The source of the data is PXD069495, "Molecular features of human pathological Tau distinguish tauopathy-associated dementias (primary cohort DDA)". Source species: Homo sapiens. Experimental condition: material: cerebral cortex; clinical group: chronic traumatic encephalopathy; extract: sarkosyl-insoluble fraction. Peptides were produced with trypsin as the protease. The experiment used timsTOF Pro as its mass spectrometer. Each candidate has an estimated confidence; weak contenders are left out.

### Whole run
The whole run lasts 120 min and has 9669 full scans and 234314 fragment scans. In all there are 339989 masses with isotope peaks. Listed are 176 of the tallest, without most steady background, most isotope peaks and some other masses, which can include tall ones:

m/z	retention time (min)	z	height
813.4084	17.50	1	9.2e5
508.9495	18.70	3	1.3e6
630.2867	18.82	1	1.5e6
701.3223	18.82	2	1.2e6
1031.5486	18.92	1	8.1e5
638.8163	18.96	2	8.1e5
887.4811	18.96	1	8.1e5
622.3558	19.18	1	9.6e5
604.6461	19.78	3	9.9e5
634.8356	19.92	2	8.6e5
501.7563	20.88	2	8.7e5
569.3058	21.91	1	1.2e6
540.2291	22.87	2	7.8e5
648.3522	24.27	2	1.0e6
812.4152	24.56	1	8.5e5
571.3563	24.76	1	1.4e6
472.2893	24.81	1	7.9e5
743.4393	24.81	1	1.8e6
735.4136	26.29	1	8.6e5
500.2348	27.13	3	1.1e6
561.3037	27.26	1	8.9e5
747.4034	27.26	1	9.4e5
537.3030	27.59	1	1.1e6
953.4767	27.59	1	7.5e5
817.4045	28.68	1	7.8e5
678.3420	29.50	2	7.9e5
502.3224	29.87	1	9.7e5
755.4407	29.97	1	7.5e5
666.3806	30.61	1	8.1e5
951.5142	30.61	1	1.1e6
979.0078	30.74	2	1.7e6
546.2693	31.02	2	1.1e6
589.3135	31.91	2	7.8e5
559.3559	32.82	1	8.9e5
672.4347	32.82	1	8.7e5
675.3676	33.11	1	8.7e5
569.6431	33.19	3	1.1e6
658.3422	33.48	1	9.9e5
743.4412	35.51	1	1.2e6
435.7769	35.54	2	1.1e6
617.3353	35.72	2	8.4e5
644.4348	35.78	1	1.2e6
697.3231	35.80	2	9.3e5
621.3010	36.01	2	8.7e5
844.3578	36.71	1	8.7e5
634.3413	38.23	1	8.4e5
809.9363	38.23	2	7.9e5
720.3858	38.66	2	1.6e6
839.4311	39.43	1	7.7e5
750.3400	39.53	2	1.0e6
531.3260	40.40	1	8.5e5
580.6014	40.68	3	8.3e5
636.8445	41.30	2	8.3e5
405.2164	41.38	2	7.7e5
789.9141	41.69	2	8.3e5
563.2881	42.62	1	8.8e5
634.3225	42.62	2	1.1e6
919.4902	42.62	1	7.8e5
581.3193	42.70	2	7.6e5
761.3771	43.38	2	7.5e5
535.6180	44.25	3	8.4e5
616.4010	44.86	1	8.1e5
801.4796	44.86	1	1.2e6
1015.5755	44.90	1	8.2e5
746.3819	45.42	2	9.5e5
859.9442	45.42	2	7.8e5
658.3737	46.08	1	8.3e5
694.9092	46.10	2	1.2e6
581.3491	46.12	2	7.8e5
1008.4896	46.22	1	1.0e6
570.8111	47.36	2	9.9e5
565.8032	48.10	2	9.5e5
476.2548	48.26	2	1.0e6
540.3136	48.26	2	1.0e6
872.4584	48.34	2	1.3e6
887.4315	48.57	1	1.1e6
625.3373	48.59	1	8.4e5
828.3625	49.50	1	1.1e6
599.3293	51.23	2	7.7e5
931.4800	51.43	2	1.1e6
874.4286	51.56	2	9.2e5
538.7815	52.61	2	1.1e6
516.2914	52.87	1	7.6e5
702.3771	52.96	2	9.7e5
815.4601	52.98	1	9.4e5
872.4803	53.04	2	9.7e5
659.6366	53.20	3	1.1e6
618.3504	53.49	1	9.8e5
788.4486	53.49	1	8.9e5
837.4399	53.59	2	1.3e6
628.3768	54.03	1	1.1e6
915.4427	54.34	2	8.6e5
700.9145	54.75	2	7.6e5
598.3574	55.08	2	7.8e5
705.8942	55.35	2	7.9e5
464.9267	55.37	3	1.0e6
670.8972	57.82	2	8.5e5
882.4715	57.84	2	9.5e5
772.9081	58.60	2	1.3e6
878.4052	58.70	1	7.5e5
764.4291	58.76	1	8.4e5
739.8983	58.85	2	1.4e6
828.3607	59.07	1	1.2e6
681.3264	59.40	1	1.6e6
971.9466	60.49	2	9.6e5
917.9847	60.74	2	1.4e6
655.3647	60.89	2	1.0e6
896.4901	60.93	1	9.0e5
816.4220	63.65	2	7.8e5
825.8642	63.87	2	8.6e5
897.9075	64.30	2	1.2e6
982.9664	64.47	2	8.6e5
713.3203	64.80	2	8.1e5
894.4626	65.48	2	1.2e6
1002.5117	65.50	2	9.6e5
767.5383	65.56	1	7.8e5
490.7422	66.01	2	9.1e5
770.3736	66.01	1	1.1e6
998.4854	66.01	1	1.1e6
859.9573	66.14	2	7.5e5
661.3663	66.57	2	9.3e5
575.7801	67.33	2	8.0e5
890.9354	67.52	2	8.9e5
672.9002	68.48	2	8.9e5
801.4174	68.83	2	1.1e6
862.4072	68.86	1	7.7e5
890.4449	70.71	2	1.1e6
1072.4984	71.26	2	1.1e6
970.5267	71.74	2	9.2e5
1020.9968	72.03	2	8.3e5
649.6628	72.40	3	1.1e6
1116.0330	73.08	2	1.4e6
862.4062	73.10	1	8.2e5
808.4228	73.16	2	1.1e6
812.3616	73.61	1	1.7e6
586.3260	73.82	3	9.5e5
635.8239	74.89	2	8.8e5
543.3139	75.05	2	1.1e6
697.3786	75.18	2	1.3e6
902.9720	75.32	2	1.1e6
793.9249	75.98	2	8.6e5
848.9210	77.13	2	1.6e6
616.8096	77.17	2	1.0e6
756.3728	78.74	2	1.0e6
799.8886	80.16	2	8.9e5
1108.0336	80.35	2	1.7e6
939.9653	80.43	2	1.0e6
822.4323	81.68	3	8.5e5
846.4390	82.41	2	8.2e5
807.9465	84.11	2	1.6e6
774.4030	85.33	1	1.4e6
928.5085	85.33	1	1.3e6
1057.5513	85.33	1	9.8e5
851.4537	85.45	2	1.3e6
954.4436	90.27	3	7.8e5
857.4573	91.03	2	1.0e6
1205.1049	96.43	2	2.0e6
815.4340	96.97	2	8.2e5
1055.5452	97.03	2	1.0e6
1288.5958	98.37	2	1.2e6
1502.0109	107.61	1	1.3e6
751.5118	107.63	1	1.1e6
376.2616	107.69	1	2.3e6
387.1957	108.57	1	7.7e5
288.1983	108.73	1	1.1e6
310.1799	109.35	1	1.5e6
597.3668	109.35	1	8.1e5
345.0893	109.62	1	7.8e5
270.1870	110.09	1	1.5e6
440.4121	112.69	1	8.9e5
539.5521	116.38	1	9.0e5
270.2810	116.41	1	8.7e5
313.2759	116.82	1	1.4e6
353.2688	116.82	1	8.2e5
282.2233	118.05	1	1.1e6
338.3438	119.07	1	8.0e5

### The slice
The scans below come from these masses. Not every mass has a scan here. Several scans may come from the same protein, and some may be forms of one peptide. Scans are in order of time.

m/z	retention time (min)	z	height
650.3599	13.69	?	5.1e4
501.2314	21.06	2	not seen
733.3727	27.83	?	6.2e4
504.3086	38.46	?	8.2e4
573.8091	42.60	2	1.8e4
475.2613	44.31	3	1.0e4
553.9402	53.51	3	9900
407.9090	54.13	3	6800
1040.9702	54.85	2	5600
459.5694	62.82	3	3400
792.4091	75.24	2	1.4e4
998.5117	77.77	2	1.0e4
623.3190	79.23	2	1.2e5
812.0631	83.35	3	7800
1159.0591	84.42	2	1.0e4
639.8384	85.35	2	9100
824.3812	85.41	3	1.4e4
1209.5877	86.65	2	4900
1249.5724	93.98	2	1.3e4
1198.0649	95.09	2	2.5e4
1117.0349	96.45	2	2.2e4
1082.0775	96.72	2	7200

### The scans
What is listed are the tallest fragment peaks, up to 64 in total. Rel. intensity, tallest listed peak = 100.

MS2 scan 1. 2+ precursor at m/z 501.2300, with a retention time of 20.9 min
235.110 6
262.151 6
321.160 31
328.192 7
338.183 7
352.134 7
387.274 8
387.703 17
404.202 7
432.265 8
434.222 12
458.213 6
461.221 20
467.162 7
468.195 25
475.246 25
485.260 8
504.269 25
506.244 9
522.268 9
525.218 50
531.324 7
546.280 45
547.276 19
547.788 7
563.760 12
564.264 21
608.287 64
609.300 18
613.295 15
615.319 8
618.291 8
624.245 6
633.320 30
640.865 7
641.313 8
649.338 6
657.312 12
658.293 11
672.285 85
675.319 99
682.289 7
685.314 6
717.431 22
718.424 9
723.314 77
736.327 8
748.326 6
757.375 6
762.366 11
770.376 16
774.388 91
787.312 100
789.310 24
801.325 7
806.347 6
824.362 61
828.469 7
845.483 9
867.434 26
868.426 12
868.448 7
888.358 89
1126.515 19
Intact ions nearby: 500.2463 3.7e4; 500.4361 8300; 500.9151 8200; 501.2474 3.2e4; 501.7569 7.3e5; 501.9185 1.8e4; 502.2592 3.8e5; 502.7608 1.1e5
Peptide call: ITDFGM(+15.99)C(+71.04)K
Posterior probability: 99%
Source protein: Protein kinase C gamma type (PRKCG, P05129)
Explained peaks: 787.31 y(6) | 888.36 y(7) | 672.29 y(5) | 723.31 y(6)-CH4SO | 608.29 y(5)-CH4SO | 824.36 y(7)-CH4SO | 525.22 y(4) | 321.16 y(2) | 468.20 y(3) | 461.22 y(4)-CH4SO | 352.13 internal-FGM(+15.99) | 467.16 internal-DFGM(+15.99)

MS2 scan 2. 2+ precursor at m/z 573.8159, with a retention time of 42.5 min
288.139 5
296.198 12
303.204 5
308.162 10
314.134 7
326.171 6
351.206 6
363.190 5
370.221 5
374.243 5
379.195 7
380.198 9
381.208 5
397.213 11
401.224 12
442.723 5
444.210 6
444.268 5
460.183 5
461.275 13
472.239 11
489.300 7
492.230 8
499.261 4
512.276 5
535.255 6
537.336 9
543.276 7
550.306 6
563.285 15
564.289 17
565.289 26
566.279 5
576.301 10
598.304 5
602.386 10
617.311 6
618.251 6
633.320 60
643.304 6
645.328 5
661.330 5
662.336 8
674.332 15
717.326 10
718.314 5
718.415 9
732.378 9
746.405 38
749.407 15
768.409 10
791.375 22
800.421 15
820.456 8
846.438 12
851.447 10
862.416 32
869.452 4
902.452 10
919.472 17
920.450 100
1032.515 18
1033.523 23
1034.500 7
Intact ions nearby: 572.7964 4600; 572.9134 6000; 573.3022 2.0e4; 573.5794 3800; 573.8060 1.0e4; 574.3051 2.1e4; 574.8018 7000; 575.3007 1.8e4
Peptide call: IIC(+71.04)LGDSAVGK
Posterior probability: 99%
Source protein: Rab-like protein 2A (RABL2A, Q9UBK7) (or a close relative)
Explained peaks: 920.45 y(9) | 633.32 y(7) | 746.41 y(8) | 565.29 precursor-NH3^2 | 1033.52 y(10) | 461.28 y(5) | 401.22 b(3) | 902.45 y(9)-H2O | 576.30 y(6) | 308.16 y(7)-H2O^2 | 374.24 y(4) | 288.14 internal-IC(+71.04) | 303.20 y(3)

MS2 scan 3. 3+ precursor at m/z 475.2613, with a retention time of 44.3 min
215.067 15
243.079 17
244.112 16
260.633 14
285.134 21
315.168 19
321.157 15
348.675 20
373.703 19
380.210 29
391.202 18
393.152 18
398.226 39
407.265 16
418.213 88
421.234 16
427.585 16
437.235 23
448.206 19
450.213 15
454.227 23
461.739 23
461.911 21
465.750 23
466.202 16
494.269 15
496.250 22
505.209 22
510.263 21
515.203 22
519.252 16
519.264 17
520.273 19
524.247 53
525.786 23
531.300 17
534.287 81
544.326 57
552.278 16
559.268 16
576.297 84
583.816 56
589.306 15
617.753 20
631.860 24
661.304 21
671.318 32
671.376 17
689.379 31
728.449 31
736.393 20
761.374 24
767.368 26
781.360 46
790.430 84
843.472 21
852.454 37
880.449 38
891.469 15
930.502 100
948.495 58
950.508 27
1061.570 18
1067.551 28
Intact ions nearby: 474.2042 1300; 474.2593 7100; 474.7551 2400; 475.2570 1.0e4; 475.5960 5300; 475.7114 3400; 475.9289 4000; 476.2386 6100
Peptide call: GSIVHSDALHFIK
Posterior probability: 99%
Source protein: BTB/POZ domain-containing protein KCTD4 (KCTD4, Q8WVF5)
Explained peaks: 930.50 y(8) | 534.29 y(9)^2 | 544.33 y(4) | 583.82 y(10)^2 | 880.45 b(9) | 852.45 a(9) | 728.45 y(6) | 1067.55 y(9) | 767.37 b(8) | 631.86 y(11)-NH3^2 | 465.75 y(8)^2 | 843.47 y(7) | 348.68 b(7)^2 | 407.27 y(3) | 494.27 b(5)

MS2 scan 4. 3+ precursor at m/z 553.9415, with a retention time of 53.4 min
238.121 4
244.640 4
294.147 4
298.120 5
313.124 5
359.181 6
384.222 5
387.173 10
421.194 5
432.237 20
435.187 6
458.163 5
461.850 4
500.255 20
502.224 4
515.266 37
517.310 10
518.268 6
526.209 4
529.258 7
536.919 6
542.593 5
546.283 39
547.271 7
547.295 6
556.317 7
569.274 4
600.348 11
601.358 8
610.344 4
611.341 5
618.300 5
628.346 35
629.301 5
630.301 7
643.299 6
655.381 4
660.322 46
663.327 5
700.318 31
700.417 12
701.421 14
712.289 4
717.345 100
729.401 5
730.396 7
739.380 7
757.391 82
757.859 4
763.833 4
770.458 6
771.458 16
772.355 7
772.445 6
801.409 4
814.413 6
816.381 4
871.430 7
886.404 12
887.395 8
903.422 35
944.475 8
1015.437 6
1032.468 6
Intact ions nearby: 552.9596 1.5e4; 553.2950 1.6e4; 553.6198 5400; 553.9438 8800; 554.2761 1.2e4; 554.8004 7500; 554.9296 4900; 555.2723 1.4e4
Peptide call: KPGTMIEWGNNWAR
Posterior probability: 99%
Source protein: Protein NipSnap homolog 1 (NIPSNAP1, Q9BPW8)
Explained peaks: 717.35 y(6) | 757.39 b(7) | 660.32 y(5) | 546.28 y(4) | 515.27 b(5) | 628.35 b(6) | 903.42 y(7) | 700.32 y(6)-NH3 | 432.24 y(3) | 500.26 internal-PGTMI | 886.40 y(7)-NH3 | 387.17 internal-PGTM | 529.26 y(4)-NH3 | 739.38 b(7)-H2O | 643.30 y(5)-NH3 | 359.18 y(6)^2 | 1015.44 y(8)-NH3 | 1032.47 y(8) | 629.30 internal-PGTMIE | 729.40 a(7) | 384.22 b(4) | 757.86 y(13)-NH3^2 | 610.34 b(6)-H2O

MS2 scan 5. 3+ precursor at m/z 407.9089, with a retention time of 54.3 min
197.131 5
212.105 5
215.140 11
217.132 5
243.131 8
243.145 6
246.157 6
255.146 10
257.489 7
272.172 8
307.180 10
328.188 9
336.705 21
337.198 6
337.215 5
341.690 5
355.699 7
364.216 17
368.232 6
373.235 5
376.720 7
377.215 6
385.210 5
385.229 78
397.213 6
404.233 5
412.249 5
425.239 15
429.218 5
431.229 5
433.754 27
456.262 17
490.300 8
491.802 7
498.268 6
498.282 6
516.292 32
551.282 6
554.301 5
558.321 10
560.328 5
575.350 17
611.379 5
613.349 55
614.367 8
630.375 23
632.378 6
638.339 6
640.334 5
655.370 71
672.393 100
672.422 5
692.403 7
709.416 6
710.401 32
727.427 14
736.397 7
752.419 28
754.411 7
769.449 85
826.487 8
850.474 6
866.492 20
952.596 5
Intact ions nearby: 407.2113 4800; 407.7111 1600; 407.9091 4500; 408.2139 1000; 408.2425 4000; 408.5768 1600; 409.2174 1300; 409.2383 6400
Peptide call: LEIPPPFRPR
Posterior probability: 99%
Source protein: Protein kinase C gamma type (PRKCG, P05129)
Explained peaks: 672.39 y(5) | 769.45 y(6) | 385.23 y(6)^2 | 655.37 y(5)-NH3 | 752.42 y(6)-NH3 | 433.75 y(7)^2 | 336.71 y(5)^2 | 866.49 y(7) | 575.35 y(4) | 425.24 y(7)-NH3^2 | 215.14 a(2) | 558.32 y(4)-NH3 | 255.15 y(2)-NH3 | 328.19 y(5)-NH3^2 | 243.13 b(2) | 272.17 y(2) | 490.30 y(8)^2 | 376.72 y(6)-NH3^2 | 498.28 internal-PPFR

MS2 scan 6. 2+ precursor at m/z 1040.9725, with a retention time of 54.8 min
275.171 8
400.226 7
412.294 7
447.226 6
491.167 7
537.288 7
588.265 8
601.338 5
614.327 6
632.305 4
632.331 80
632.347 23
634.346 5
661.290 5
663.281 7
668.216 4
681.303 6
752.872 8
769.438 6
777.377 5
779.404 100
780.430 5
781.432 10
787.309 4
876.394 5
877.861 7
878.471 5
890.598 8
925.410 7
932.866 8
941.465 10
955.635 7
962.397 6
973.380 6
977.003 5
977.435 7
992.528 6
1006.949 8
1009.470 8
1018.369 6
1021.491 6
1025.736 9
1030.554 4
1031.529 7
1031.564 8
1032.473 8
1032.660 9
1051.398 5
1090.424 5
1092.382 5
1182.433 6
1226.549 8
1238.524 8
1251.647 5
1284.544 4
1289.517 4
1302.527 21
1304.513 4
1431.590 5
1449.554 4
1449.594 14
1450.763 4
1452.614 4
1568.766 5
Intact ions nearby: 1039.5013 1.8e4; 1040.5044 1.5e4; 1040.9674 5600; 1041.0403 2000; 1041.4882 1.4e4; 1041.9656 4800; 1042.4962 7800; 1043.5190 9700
Peptide call: ITDFGM(+15.99)C(+47.98)KENVFPGTTTR
Posterior probability: 40%
Could also be: something else (60%)
Source protein: Protein kinase C gamma type (PRKCG, P05129), if the peptide is right
Explained peaks: 779.40 y(7) | 632.33 y(6) | 1302.53 b(11) | 1449.59 b(12) | 1032.47 precursor-NH3^2 | 663.28 b(6)-H2O | 681.30 b(6) | 992.53 y(9) | 614.33 y(6)-H2O | 876.39 y(15)^2 | 878.47 y(8) | 1431.59 b(12)-H2O | 1284.54 b(11)-H2O

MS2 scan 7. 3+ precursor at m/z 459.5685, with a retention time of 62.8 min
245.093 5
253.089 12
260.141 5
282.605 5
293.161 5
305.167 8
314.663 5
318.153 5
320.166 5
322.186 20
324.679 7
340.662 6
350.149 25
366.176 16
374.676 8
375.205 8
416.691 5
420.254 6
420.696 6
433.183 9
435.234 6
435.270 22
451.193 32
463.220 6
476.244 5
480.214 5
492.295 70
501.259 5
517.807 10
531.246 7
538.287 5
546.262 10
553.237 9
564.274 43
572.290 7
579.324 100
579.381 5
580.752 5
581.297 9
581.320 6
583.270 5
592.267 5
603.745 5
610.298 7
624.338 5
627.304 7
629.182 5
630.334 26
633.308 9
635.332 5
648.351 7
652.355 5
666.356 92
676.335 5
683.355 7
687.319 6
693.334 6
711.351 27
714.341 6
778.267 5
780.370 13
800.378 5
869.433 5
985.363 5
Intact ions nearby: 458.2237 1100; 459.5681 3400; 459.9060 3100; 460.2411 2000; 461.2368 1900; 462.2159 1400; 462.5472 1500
Peptide call: TPHDLFSSGLFR
Posterior probability: 99%
Source protein: Multiple epidermal growth factor-like domains protein 8 (MEGF8, Q7Z7M0)
Explained peaks: 579.32 y(5) | 666.36 y(6) | 492.30 y(4) | 564.27 b(5) | 451.19 b(4) | 711.35 b(6) | 435.27 y(3) | 322.19 y(2) | 366.18 internal-HDL | 780.37 b(7)-H2O | 546.26 b(5)-H2O | 433.18 b(4)-H2O | 581.30 y(10)-NH3^2 | 648.35 y(6)-H2O | 324.68 y(6)-H2O^2 | 610.30 internal-PHDLF | 683.36 a(6) | 693.33 b(6)-H2O | 463.22 internal-DLFS | 318.15 b(3)-H2O

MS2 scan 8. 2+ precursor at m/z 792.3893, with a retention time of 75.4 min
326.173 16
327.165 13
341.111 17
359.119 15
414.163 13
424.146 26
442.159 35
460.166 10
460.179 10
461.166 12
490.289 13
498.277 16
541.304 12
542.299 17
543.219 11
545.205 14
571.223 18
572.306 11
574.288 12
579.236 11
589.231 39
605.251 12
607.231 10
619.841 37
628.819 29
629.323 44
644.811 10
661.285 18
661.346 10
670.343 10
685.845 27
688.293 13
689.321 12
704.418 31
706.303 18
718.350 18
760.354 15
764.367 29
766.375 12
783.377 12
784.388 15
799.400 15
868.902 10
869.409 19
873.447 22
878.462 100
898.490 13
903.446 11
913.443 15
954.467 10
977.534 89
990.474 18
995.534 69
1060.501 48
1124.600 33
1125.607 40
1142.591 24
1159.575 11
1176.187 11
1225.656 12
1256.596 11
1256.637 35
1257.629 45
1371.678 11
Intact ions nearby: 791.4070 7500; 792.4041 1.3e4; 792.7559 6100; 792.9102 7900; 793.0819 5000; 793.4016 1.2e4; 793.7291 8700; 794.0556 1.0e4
Peptide call: EDNTFVC(+71.04)TLETLK
Posterior probability: 99%
Source protein: BTB/POZ domain-containing protein KCTD4 (KCTD4, Q8WVF5)
Explained peaks: 878.46 y(7) | 977.53 y(8) | 1125.61 y(9) isotope | 442.16 b(4)-H2O | 1124.60 y(9) | 704.42 y(6) | 706.30 b(6) | 341.11 b(3)-H2O | 359.12 b(3) | 490.29 y(4) | 688.29 b(6)-H2O | 783.38 precursor-H2O^2 | 1225.66 y(10) | 579.24 a(5) | 670.34 y(11)^2 | 460.17 b(4) | 661.35 y(11)-H2O^2 | 607.23 b(5)
Looks chimeric with: TLNPVFNEQFTFK (2+, m/z 792.91): 542.30 y(4) | 799.40 y(6) | 913.44 y(7) | 1060.50 y(8) | 1159.58 y(9)

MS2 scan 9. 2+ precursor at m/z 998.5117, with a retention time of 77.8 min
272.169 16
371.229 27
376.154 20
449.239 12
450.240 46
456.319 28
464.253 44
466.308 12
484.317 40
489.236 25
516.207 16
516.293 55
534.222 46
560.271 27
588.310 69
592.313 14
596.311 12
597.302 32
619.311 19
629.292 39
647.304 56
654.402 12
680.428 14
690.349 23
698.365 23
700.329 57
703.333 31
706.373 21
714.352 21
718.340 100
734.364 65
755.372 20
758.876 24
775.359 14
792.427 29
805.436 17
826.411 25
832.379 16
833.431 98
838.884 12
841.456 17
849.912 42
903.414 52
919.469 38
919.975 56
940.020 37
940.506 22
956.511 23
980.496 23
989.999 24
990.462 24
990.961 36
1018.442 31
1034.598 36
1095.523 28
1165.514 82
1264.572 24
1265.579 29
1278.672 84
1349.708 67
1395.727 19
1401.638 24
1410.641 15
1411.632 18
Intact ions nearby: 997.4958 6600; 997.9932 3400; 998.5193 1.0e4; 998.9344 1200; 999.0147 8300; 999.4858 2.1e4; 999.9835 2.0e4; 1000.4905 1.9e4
Peptide call: GTPDYIAPEIIAYQPYGK
Posterior probability: 90%
Source protein: Protein kinase C gamma type (PRKCG, P05129) (or a close relative)
Explained peaks: 718.34 b(7) | 1278.67 y(11) | 1349.71 y(12) | 700.33 b(7)-H2O | 919.98 y(16)^2 isotope | 647.30 b(6) | 534.22 b(5) | 464.25 y(4) | 629.29 b(6)-H2O | 919.47 y(16)^2 | 560.27 internal-PDYIA | 826.41 y(7) | 489.24 internal-PDYI | 990.00 precursor-NH3^2 | 690.35 a(7) | 755.37 y(6) | 376.15 internal-PDY | 619.31 a(6) | 516.21 b(5)-H2O | 592.31 y(5)

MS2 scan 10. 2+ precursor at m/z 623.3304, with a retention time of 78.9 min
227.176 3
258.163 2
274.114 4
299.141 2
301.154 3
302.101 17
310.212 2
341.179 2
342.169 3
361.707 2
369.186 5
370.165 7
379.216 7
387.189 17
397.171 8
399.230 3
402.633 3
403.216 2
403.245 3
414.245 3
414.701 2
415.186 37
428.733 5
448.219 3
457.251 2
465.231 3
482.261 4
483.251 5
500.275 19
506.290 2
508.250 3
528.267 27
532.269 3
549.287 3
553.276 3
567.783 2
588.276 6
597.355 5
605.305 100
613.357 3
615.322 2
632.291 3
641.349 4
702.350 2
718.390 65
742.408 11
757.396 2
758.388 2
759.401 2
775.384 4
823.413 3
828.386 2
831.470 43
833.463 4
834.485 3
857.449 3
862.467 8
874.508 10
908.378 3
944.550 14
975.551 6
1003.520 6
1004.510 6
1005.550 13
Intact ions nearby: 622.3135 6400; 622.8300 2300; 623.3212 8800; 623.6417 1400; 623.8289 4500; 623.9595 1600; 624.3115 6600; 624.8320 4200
Peptide call: N(+0.98)GELLLPEGFR
Posterior probability: 98%
Source protein: BTB/POZ domain-containing protein KCTD4 (KCTD4, Q8WVF5)
Explained peaks: 605.31 y(5) | 718.39 y(6) | 831.47 y(7) | 415.19 b(4) | 528.27 b(5) | 500.28 a(5) | 302.10 b(3) | 387.19 a(4) | 944.55 y(8) | 397.17 b(4)-H2O | 379.22 y(3) | 588.28 y(5)-NH3 | 641.35 b(6) | 508.25 y(4) | 613.36 a(6) | 227.18 internal-LL

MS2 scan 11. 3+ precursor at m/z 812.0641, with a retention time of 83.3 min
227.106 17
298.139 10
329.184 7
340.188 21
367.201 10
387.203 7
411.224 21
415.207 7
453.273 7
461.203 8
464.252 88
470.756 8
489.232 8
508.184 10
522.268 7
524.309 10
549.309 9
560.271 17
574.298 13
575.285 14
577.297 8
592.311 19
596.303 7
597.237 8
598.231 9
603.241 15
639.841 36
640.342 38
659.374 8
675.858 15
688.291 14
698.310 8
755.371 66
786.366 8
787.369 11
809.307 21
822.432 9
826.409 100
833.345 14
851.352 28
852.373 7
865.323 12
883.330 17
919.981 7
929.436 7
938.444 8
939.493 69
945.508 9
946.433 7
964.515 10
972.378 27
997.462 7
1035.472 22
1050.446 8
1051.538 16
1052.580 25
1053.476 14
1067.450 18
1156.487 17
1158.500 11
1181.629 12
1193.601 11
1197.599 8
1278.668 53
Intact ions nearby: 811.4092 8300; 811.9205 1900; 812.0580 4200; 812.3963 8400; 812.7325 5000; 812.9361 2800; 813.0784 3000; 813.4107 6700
Peptide call: TFC(+71.04)GTP(+15.99)DYIAPEIIAYQPYGK
Posterior probability: 35%
Could also be: something else (65%)
Source protein: Protein kinase C gamma type (PRKCG, P05129) (or a close relative), if the peptide is right
Explained peaks: 826.41 y(7) | 464.25 y(4) | 939.49 y(8) | 755.37 y(6) | 1278.67 y(11) | 640.34 y(11)^2 isotope | 639.84 y(11)^2 | 972.38 b(8) | 1052.58 y(9) | 340.19 internal-PEI | 411.22 internal-IAPE | 809.31 b(7) | 592.31 y(5) | 1067.45 b(9)-H2O | 1156.49 b(10) | 575.29 y(5)-NH3 | 1181.63 y(10) | 298.14 internal-APE | 367.20 y(3) | 524.31 internal-PEIIA | 453.27 internal-PEII

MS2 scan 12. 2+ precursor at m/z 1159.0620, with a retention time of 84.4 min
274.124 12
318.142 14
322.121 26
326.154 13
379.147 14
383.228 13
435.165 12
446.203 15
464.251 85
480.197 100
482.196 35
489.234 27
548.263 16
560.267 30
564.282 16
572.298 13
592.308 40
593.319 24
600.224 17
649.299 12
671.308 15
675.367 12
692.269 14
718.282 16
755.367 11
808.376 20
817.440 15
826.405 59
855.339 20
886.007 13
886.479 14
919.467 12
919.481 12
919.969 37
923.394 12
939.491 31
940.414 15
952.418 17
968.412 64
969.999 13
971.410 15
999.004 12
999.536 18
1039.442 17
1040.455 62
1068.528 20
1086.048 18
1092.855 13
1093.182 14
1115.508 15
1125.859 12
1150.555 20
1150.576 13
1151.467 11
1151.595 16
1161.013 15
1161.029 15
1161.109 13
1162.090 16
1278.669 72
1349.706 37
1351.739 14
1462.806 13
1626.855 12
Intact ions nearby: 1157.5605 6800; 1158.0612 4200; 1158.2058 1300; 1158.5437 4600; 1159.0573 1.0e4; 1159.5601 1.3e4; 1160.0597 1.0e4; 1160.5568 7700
Compared with scan 9, the neutral mass is about 321.10 Da heavier. Shared peaks include that scan's y(4), y(5), y(6), y(7), y(11), y(12) and y(16)^2. Moved by the same mass: scan 9's b(5) to 855.34 (b(7) here), b(6) to 968.41 (b(8) here), b(7) to 1039.44 (b(9) here).
Peptide call: FC(+71.04)GTPDYIAPEIIAYQPYGK
Posterior probability: 99%
Source protein: Protein kinase C gamma type (PRKCG, P05129) (or a close relative)
Explained peaks: 480.20 b(4) | 464.25 y(4) | 1278.67 y(11) | 968.41 b(8) | 826.41 y(7) | 592.31 y(5) | 1349.71 y(12) | 939.49 y(8) | 560.27 internal-PDYIA | 489.23 internal-PDYI | 322.12 b(2) | 1150.56 precursor-NH3^2 | 855.34 b(7) | 1039.44 b(9) | 446.20 internal-QPYG | 692.27 b(6) | 318.14 internal-PYG | 379.15 b(3) | 970.00 y(17)^2 | 1462.81 y(13) | 675.37 y(12)^2 | 919.47 y(16)^2 | 755.37 y(6)

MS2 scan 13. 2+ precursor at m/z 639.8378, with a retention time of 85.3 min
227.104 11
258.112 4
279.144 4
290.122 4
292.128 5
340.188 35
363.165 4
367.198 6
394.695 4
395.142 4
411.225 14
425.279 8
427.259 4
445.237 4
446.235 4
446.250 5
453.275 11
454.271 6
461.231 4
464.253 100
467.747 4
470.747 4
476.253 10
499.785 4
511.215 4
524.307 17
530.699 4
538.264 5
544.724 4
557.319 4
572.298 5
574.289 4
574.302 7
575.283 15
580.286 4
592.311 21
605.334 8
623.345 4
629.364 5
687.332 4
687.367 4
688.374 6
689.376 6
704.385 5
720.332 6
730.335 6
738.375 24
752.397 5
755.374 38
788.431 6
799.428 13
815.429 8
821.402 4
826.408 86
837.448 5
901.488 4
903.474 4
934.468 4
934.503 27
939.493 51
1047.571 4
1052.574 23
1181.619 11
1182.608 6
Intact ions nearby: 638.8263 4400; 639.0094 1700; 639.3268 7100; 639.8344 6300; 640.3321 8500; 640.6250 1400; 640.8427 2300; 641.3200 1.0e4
Relative to scan 9, the neutral mass is about 717.35 Da lighter. Recurring here: scan 9's y(4), y(5), y(6) and y(7).
Peptide call: PEIIAYQPYGK
Posterior probability: 99%
Source protein: Protein kinase C gamma type (PRKCG, P05129) (or a close relative)
Explained peaks: 464.25 y(4) | 826.41 y(7) | 939.49 y(8) | 755.37 y(6) | 340.19 b(3) | 1052.57 y(9) | 592.31 y(5) | 524.31 b(5) | 575.28 y(5)-NH3 | 453.28 b(4) | 227.10 b(2) | 1181.62 y(10) | 476.25 internal-IAYQ | 425.28 a(4) | 815.43 b(7) | 367.20 y(3) | 292.13 internal-YQ | 687.37 b(6) | 363.17 internal-AYQ

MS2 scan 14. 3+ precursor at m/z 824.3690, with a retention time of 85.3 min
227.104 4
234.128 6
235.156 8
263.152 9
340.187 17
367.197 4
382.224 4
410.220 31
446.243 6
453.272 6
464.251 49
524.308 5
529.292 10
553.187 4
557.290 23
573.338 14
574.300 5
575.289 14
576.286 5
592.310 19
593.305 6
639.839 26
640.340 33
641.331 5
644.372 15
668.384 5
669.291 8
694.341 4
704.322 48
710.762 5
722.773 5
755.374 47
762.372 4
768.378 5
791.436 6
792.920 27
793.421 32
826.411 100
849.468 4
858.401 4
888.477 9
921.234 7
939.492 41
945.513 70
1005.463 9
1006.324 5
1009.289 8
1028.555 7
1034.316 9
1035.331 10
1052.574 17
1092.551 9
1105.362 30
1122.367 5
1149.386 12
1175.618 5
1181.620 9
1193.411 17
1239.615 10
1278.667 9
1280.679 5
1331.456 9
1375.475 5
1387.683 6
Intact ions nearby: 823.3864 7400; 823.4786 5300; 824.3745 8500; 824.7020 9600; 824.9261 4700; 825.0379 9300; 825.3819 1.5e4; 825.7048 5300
Relative to scan 12, the neutral mass is about 153.98 Da heavier. Shared peaks include that scan's y(4), y(5), y(6), y(7), y(8) and y(11). Moved by the same mass: that scan's b(8) to 1122.37 (b(9) here), b(9) to 1193.41 (b(10) here).
Peptide call: TFC(+71.04)GTPDYIAPEIIAYQPYGK plus an iron(III) ion in place of three protons (+52.911 Da), site not determined
Posterior probability: 90%
Source protein: Protein kinase C gamma type (PRKCG, P05129) (or a close relative)
Explained peaks: 826.41 y(7) | 464.25 y(4) | 755.37 y(6) | 939.49 y(8) | 640.34 y(11)^2 isotope | 639.84 y(11)^2 | 592.31 y(5) | 1193.41 b(10) | 1052.57 y(9) | 340.19 internal-PEI | 575.29 y(5)-NH3 | 1181.62 y(10) | 1278.67 y(11) | 1009.29 b(8) | 453.27 internal-PEII | 446.24 y(4)-H2O | 1122.37 b(9) | 524.31 internal-PEIIA | 367.20 y(3)

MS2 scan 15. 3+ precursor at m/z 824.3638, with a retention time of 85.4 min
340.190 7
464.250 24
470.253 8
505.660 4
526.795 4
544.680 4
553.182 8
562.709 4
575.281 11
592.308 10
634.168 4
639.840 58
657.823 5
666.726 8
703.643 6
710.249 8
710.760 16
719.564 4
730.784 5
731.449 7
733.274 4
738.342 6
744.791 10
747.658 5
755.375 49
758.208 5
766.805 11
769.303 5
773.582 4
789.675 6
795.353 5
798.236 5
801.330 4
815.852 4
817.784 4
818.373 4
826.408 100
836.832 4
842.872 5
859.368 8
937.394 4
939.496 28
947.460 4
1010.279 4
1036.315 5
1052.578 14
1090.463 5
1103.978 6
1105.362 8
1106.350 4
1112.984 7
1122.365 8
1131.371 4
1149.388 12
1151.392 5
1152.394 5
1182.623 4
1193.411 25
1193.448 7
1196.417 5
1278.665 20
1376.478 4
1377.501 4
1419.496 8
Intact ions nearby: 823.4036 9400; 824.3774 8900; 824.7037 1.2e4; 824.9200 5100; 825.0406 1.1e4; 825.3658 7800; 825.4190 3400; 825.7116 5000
Peptide call: TFC(+71.04)GTPDYIAPEIIAYQPYGK with an iron(III) ion in place of three protons (+52.911 Da); the site is not settled
Posterior probability: 40%
Could also be: something else (60%)
Source protein: Protein kinase C gamma type (PRKCG, P05129) (or a close relative), if the peptide is right
Explained peaks: 826.41 y(7) | 639.84 y(11)^2 | 755.38 y(6) | 939.50 y(8) | 1193.41 b(10) | 464.25 y(4) | 1278.67 y(11) | 1052.58 y(9) | 575.28 y(5)-NH3 | 592.31 y(5) | 1419.50 b(12) | 470.25 y(8)^2 | 1122.37 b(9) | 738.34 y(6)-NH3 | 526.80 y(9)^2 | 818.37 precursor-H2O^3

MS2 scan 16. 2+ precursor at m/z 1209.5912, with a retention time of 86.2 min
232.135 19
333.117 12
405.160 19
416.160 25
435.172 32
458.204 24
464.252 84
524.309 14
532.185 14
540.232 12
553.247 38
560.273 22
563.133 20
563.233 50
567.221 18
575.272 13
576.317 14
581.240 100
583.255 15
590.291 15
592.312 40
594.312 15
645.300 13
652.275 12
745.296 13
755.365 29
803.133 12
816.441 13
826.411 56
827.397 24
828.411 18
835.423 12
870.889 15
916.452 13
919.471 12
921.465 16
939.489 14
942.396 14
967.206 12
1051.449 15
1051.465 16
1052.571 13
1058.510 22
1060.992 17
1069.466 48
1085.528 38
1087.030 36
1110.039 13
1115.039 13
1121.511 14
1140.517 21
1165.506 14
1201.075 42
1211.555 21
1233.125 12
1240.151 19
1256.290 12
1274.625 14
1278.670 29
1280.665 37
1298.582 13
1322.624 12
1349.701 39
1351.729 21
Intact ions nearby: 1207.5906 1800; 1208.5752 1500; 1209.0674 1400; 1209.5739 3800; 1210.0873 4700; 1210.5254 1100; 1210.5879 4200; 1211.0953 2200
Compared with scan 14, the neutral mass is about 52.92 Da lighter. Shared peaks include scan 14's y(4), y(5), y(6), y(7), y(8), y(9) and y(11). Shifted by that mass: that scan's b(9) to 1069.47, b(10) to 1140.52.
Peptide call: TFC(+71.04)GTPDYIAPEIIAYQPYGK
Posterior probability: 99%
Source protein: Protein kinase C gamma type (PRKCG, P05129) (or a close relative)
Explained peaks: 581.24 b(5) | 464.25 y(4) | 826.41 y(7) | 563.23 b(5)-H2O | 1069.47 b(9) | 1201.08 precursor-NH3^2 | 592.31 y(5) | 1349.70 y(12) | 553.25 a(5) | 1085.53 y(19)^2 | 755.37 y(6) | 1278.67 y(11) | 560.27 internal-PDYIA | 1140.52 b(10) | 405.16 b(3)-H2O | 1051.45 b(9)-H2O | 524.31 internal-PEIIA | 939.49 y(8) | 575.27 y(5)-NH3 | 1052.57 y(9) | 919.47 y(16)^2

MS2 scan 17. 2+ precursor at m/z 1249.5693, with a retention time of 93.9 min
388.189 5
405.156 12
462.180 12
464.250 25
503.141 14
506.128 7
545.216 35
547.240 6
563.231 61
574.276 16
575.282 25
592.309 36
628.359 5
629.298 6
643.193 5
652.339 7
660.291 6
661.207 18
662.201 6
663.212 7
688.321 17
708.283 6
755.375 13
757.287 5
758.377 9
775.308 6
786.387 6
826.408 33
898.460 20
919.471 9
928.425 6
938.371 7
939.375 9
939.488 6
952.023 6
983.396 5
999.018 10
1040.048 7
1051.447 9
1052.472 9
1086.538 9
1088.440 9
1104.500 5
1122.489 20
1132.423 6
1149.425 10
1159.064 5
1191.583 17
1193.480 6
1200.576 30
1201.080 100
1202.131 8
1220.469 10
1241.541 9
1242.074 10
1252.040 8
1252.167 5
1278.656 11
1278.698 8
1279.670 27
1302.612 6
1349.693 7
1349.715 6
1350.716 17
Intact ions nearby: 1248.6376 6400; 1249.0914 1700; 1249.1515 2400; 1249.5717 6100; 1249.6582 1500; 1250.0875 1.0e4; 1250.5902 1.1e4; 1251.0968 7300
Compared with scan 16, the neutral mass is about 79.96 Da heavier. Shared peaks include that scan's y(4), y(5), y(6), y(7), y(8), y(11), y(12) and y(16)^2. Moved by the same mass: scan 16's b(5) to 661.21, b(9) to 1149.43, b(10) to 1220.47.
Peptide call: T(+79.97)FC(+71.04)GTPDYIAPEIIAYQPYGK
Posterior probability: 85%
Could also be: TFC(+71.04)GT(+79.97)PDYIAPEIIAYQPYGK (10%)
Source protein: Protein kinase C gamma type (PRKCG, P05129) (or a close relative)
Explained peaks (top candidate): 563.23 b(5)-H3PO4 | 592.31 y(5) | 826.41 y(7) | 1200.58 precursor-H3PO4^2 | 464.25 y(4) | 575.28 y(5)-NH3 | 1122.49 b(10)-H3PO4 | 661.21 b(5) | 503.14 b(3) | 755.38 y(6) | 405.16 b(3)-H3PO4 | 462.18 b(4)-H3PO4 | 1278.66 y(11) | 1149.43 b(9) | 1220.47 b(10) | 1051.45 b(9)-H3PO4 | 919.47 y(16)^2 | 938.37 b(8)-H3PO4 | 775.31 b(7)-H3PO4 | 939.49 y(8) | 1349.72 y(12) | 660.29 b(6)-H3PO4 | 643.19 b(5)-H2O | 1159.06 y(20)^2

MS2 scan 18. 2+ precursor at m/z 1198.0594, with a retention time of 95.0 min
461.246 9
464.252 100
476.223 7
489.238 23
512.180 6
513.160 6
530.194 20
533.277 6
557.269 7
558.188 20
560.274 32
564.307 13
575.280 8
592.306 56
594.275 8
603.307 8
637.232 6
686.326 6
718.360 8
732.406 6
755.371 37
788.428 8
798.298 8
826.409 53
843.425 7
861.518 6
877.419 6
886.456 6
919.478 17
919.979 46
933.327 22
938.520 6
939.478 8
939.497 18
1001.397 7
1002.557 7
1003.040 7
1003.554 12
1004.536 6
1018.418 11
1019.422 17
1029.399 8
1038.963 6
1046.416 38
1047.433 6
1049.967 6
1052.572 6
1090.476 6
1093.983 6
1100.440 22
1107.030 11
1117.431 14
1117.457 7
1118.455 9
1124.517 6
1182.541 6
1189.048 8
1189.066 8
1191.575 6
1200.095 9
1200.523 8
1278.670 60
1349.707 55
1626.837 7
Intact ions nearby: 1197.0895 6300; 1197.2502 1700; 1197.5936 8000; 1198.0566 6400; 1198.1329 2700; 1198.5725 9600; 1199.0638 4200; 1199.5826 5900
Compared with scan 16, this peptide measures about 23.06 Da lighter. The peaks in common include scan 16's y(5), y(6), y(7), y(8), y(9), y(11), y(12) and y(16)^2. Moved by the same mass: scan 16's b(5) to 558.19, b(9) to 1046.42, b(10) to 1117.46.
Peptide call: TFC(+47.98)GTPDYIAPEIIAYQPYGK
Posterior probability: 85%
Could also be: something else (15%)
Source protein: Protein kinase C gamma type (PRKCG, P05129) (or a close relative)
Explained peaks: 464.25 y(4) | 1278.67 y(11) | 592.31 y(5) | 1349.71 y(12) | 826.41 y(7) | 1046.42 b(9) | 755.37 y(6) | 560.27 internal-PDYIA | 933.33 b(8) | 530.19 a(5) | 558.19 b(5) | 939.50 y(8) | 919.48 y(16)^2 | 1018.42 a(9) | 1118.46 b(10) isotope | 1189.05 precursor-H2O^2 | 575.28 y(5)-NH3 | 1117.46 b(10) | 1052.57 y(9) | 637.23 b(6)-H2O

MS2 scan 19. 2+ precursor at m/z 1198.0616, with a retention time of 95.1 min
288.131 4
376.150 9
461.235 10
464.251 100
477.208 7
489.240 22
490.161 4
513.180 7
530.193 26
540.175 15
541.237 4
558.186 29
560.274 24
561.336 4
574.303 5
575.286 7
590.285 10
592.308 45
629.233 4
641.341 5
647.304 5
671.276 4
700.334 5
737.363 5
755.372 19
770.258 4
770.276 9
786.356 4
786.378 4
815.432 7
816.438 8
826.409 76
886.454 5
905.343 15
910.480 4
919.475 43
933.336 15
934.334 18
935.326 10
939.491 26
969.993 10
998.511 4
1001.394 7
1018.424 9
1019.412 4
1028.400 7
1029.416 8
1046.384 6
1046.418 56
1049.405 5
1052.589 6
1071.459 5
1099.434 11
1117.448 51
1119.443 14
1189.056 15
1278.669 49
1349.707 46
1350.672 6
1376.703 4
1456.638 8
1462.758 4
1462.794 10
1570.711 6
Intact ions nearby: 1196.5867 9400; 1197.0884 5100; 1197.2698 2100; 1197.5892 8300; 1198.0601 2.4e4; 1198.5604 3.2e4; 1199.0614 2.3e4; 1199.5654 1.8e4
Same precursor as scan 18 and at about the same time. Recurring here: scan 18's y(5), y(6), y(7), y(8), y(9), y(11), y(12) and y(16)^2.
Peptide call: TFC(+47.98)GTPDYIAPEIIAYQPYGK
Posterior probability: 85%
Could also be: something else (15%)
Source protein: Protein kinase C gamma type (PRKCG, P05129) (or a close relative)
Explained peaks: 464.25 y(4) | 826.41 y(7) | 1046.42 b(9) | 1117.45 b(10) | 1278.67 y(11) | 1349.71 y(12) | 592.31 y(5) | 919.48 y(16)^2 | 558.19 b(5) | 530.19 a(5) | 939.49 y(8) | 560.27 internal-PDYIA | 755.37 y(6) | 934.33 b(8) isotope | 540.18 b(5)-H2O | 933.34 b(8) | 1189.06 precursor-H2O^2 | 1099.43 b(10)-H2O | 969.99 y(17)^2 | 1462.79 y(13) | 376.15 internal-PDY | 1018.42 a(9) | 1456.64 b(13) | 1028.40 b(9)-H2O | 575.29 y(5)-NH3 | 1052.59 y(9) | 998.51 y(18)^2 | 770.26 b(7) | 910.48 y(16)-H2O^2

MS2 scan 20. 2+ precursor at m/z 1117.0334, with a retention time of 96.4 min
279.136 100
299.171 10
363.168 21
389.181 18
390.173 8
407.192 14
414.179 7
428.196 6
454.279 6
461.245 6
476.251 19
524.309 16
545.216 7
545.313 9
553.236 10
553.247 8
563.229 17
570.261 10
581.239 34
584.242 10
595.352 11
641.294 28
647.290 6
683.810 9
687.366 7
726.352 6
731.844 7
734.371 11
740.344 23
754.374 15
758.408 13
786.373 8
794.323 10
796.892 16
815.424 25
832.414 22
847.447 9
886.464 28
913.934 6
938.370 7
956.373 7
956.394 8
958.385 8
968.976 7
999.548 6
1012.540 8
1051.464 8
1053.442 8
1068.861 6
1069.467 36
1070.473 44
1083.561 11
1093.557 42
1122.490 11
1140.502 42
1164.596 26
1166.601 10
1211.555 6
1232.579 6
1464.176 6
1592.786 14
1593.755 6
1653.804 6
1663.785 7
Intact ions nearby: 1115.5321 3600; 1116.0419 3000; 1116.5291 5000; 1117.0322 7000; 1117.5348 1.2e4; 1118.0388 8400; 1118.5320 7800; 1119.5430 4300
Relative to scan 16, this peptide measures about 185.12 Da lighter. Recurring here: scan 16's b(5), b(9) and b(10). Moved by the same mass: scan 16's y(4) to 279.14 (y(2) here), y(5) to 407.19 (y(3) here), y(6) to 570.26 (y(4) here), y(7) to 641.29 (y(5) here), y(8) to 754.37 (y(6) here).
Peptide call: TFC(+71.04)GTPDYIAPEIIAYQPY
Posterior probability: 99%
Source protein: Protein kinase C gamma type (PRKCG, P05129) (or a close relative)
Explained peaks: 279.14 y(2) | 1070.47 b(9) isotope | 1140.50 b(10) | 1093.56 y(9) | 1069.47 b(9) | 581.24 b(5) | 641.29 y(5) | 1164.60 y(10) | 363.17 internal-AYQ | 476.25 internal-IAYQ | 389.18 y(3)-H2O | 563.23 b(5)-H2O | 524.31 internal-PEIIA | 754.37 y(6) | 407.19 y(3) | 1122.49 b(10)-H2O | 553.24 y(4)-NH3 | 570.26 y(4) | 1051.46 b(9)-H2O | 553.25 a(5) | 956.37 b(8) | 687.37 internal-PEIIAY | 1663.79 b(15) | 938.37 b(8)-H2O

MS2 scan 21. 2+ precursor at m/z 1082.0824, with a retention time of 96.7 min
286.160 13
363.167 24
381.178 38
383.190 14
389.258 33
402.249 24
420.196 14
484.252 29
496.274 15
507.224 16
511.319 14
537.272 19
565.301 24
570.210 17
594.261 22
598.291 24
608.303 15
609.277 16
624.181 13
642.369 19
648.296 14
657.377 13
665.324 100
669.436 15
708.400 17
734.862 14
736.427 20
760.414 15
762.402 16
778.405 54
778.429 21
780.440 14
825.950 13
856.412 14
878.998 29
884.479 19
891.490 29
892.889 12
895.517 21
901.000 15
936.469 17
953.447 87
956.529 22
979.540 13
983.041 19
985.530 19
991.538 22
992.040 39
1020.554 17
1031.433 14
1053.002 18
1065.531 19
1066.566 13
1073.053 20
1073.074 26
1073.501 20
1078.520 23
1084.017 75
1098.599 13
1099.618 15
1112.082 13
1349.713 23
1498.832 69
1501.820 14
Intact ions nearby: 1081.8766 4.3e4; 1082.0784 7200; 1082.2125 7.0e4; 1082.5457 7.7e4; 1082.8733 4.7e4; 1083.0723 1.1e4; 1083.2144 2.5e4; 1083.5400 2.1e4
Peptide call: FLKPPSSEVLC(+71.04)ILGAGVQAY
Posterior probability: 99%
Source protein: Ketimine reductase mu-crystallin (CRYM, Q14894)
Explained peaks: 665.32 y(7) | 1498.83 b(13) | 778.41 y(8) | 992.04 b(19)^2 isotope | 381.18 y(3) | 389.26 b(3) | 891.49 y(9) | 1073.07 precursor-H2O^2 | 363.17 y(3)-H2O | 991.54 b(19)^2 | 778.43 b(14)^2 | 1065.53 y(10) | 537.27 y(5) | 983.04 b(19)-NH3^2 | 985.53 b(9) | 608.30 y(6) | 648.30 y(7)-NH3

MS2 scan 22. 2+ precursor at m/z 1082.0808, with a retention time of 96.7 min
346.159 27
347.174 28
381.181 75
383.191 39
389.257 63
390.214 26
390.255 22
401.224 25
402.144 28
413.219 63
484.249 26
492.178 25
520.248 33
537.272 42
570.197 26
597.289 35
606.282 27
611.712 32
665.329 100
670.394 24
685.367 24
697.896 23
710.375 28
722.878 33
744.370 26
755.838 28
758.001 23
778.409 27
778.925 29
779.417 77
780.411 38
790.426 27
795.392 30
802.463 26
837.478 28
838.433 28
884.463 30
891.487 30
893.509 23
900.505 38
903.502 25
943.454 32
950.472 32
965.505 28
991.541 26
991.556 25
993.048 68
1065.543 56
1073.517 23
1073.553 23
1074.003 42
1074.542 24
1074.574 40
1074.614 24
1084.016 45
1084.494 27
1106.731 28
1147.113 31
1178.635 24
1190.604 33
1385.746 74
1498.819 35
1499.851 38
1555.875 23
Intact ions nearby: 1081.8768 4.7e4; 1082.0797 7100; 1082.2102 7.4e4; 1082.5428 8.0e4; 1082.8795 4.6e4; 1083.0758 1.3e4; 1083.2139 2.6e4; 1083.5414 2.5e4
Same precursor as scan 21 and at about the same time. The peaks in common include scan 21's b(13), b(19)^2, y(3), y(5), y(7), y(8), y(9) and y(10).
Peptide call: FLKPPSSEVLC(+71.04)ILGAGVQAY
Posterior probability: 99%
Source protein: Ketimine reductase mu-crystallin (CRYM, Q14894)
Explained peaks: 665.33 y(7) | 381.18 y(3) | 1385.75 b(12) | 389.26 b(3) | 1065.54 y(10) | 537.27 y(5) | 1498.82 b(13) | 597.29 internal-PPSSEV | 520.25 y(5)-NH3 | 891.49 y(9) | 778.41 y(8) | 991.54 b(19)^2 | 401.22 internal-LC(+71.04)I | 670.39 b(6) | 1178.64 y(11) | 1073.55 precursor-NH3^2 | 1555.88 b(14)

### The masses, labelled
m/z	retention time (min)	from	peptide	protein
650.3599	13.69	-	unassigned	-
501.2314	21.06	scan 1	ITDFGM(+15.99)C(+71.04)K	PRKCG
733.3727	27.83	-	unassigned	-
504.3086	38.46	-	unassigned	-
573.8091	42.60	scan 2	IIC(+71.04)LGDSAVGK	RABL2A (or a close relative)
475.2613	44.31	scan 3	GSIVHSDALHFIK	KCTD4
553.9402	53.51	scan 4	KPGTMIEWGNNWAR	NIPSNAP1
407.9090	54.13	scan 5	LEIPPPFRPR	PRKCG
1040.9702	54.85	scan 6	ITDFGM(+15.99)C(+47.98)KENVFPGTTTR (only a guess)	PRKCG, if the peptide is right
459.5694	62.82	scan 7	TPHDLFSSGLFR	MEGF8
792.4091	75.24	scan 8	EDNTFVC(+71.04)TLETLK	KCTD4
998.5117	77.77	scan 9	GTPDYIAPEIIAYQPYGK	PRKCG (or a close relative)
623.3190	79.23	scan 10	N(+0.98)GELLLPEGFR	KCTD4
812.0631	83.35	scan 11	TFC(+71.04)GTP(+15.99)DYIAPEIIAYQPYGK (only a guess)	PRKCG (or a close relative), if the peptide is right
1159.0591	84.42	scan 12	FC(+71.04)GTPDYIAPEIIAYQPYGK	PRKCG (or a close relative)
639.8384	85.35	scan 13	PEIIAYQPYGK	PRKCG (or a close relative)
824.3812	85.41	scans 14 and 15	TFC(+71.04)GTPDYIAPEIIAYQPYGK with an iron(III) ion in place of three protons (+52.911 Da); the site is not settled	PRKCG (or a close relative)
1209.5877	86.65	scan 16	TFC(+71.04)GTPDYIAPEIIAYQPYGK	PRKCG (or a close relative)
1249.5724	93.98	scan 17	T(+79.97)FC(+71.04)GTPDYIAPEIIAYQPYGK (site uncertain)	PRKCG (or a close relative)
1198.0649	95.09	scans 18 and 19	TFC(+47.98)GTPDYIAPEIIAYQPYGK	PRKCG (or a close relative)
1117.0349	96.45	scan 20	TFC(+71.04)GTPDYIAPEIIAYQPY	PRKCG (or a close relative)
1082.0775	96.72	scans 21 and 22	FLKPPSSEVLC(+71.04)ILGAGVQAY	CRYM

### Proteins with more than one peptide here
- Scans 1, 5, 9, 12, 13, 14, 16, 17, 18, 19 and 20: 7 peptides of Protein kinase C gamma type (PRKCG, P05129). These scans cover residues 496-503, 514-534 and 625-634 of its 697 residues. 5 of the peptides could also come from a close relative. Scans 6, 11 and 15 may belong here too.
- Scans 3, 8 and 10: 3 peptides of BTB/POZ domain-containing protein KCTD4 (KCTD4, Q8WVF5). These scans cover residues 95-105, 212-224 and 247-259 of its 259 residues.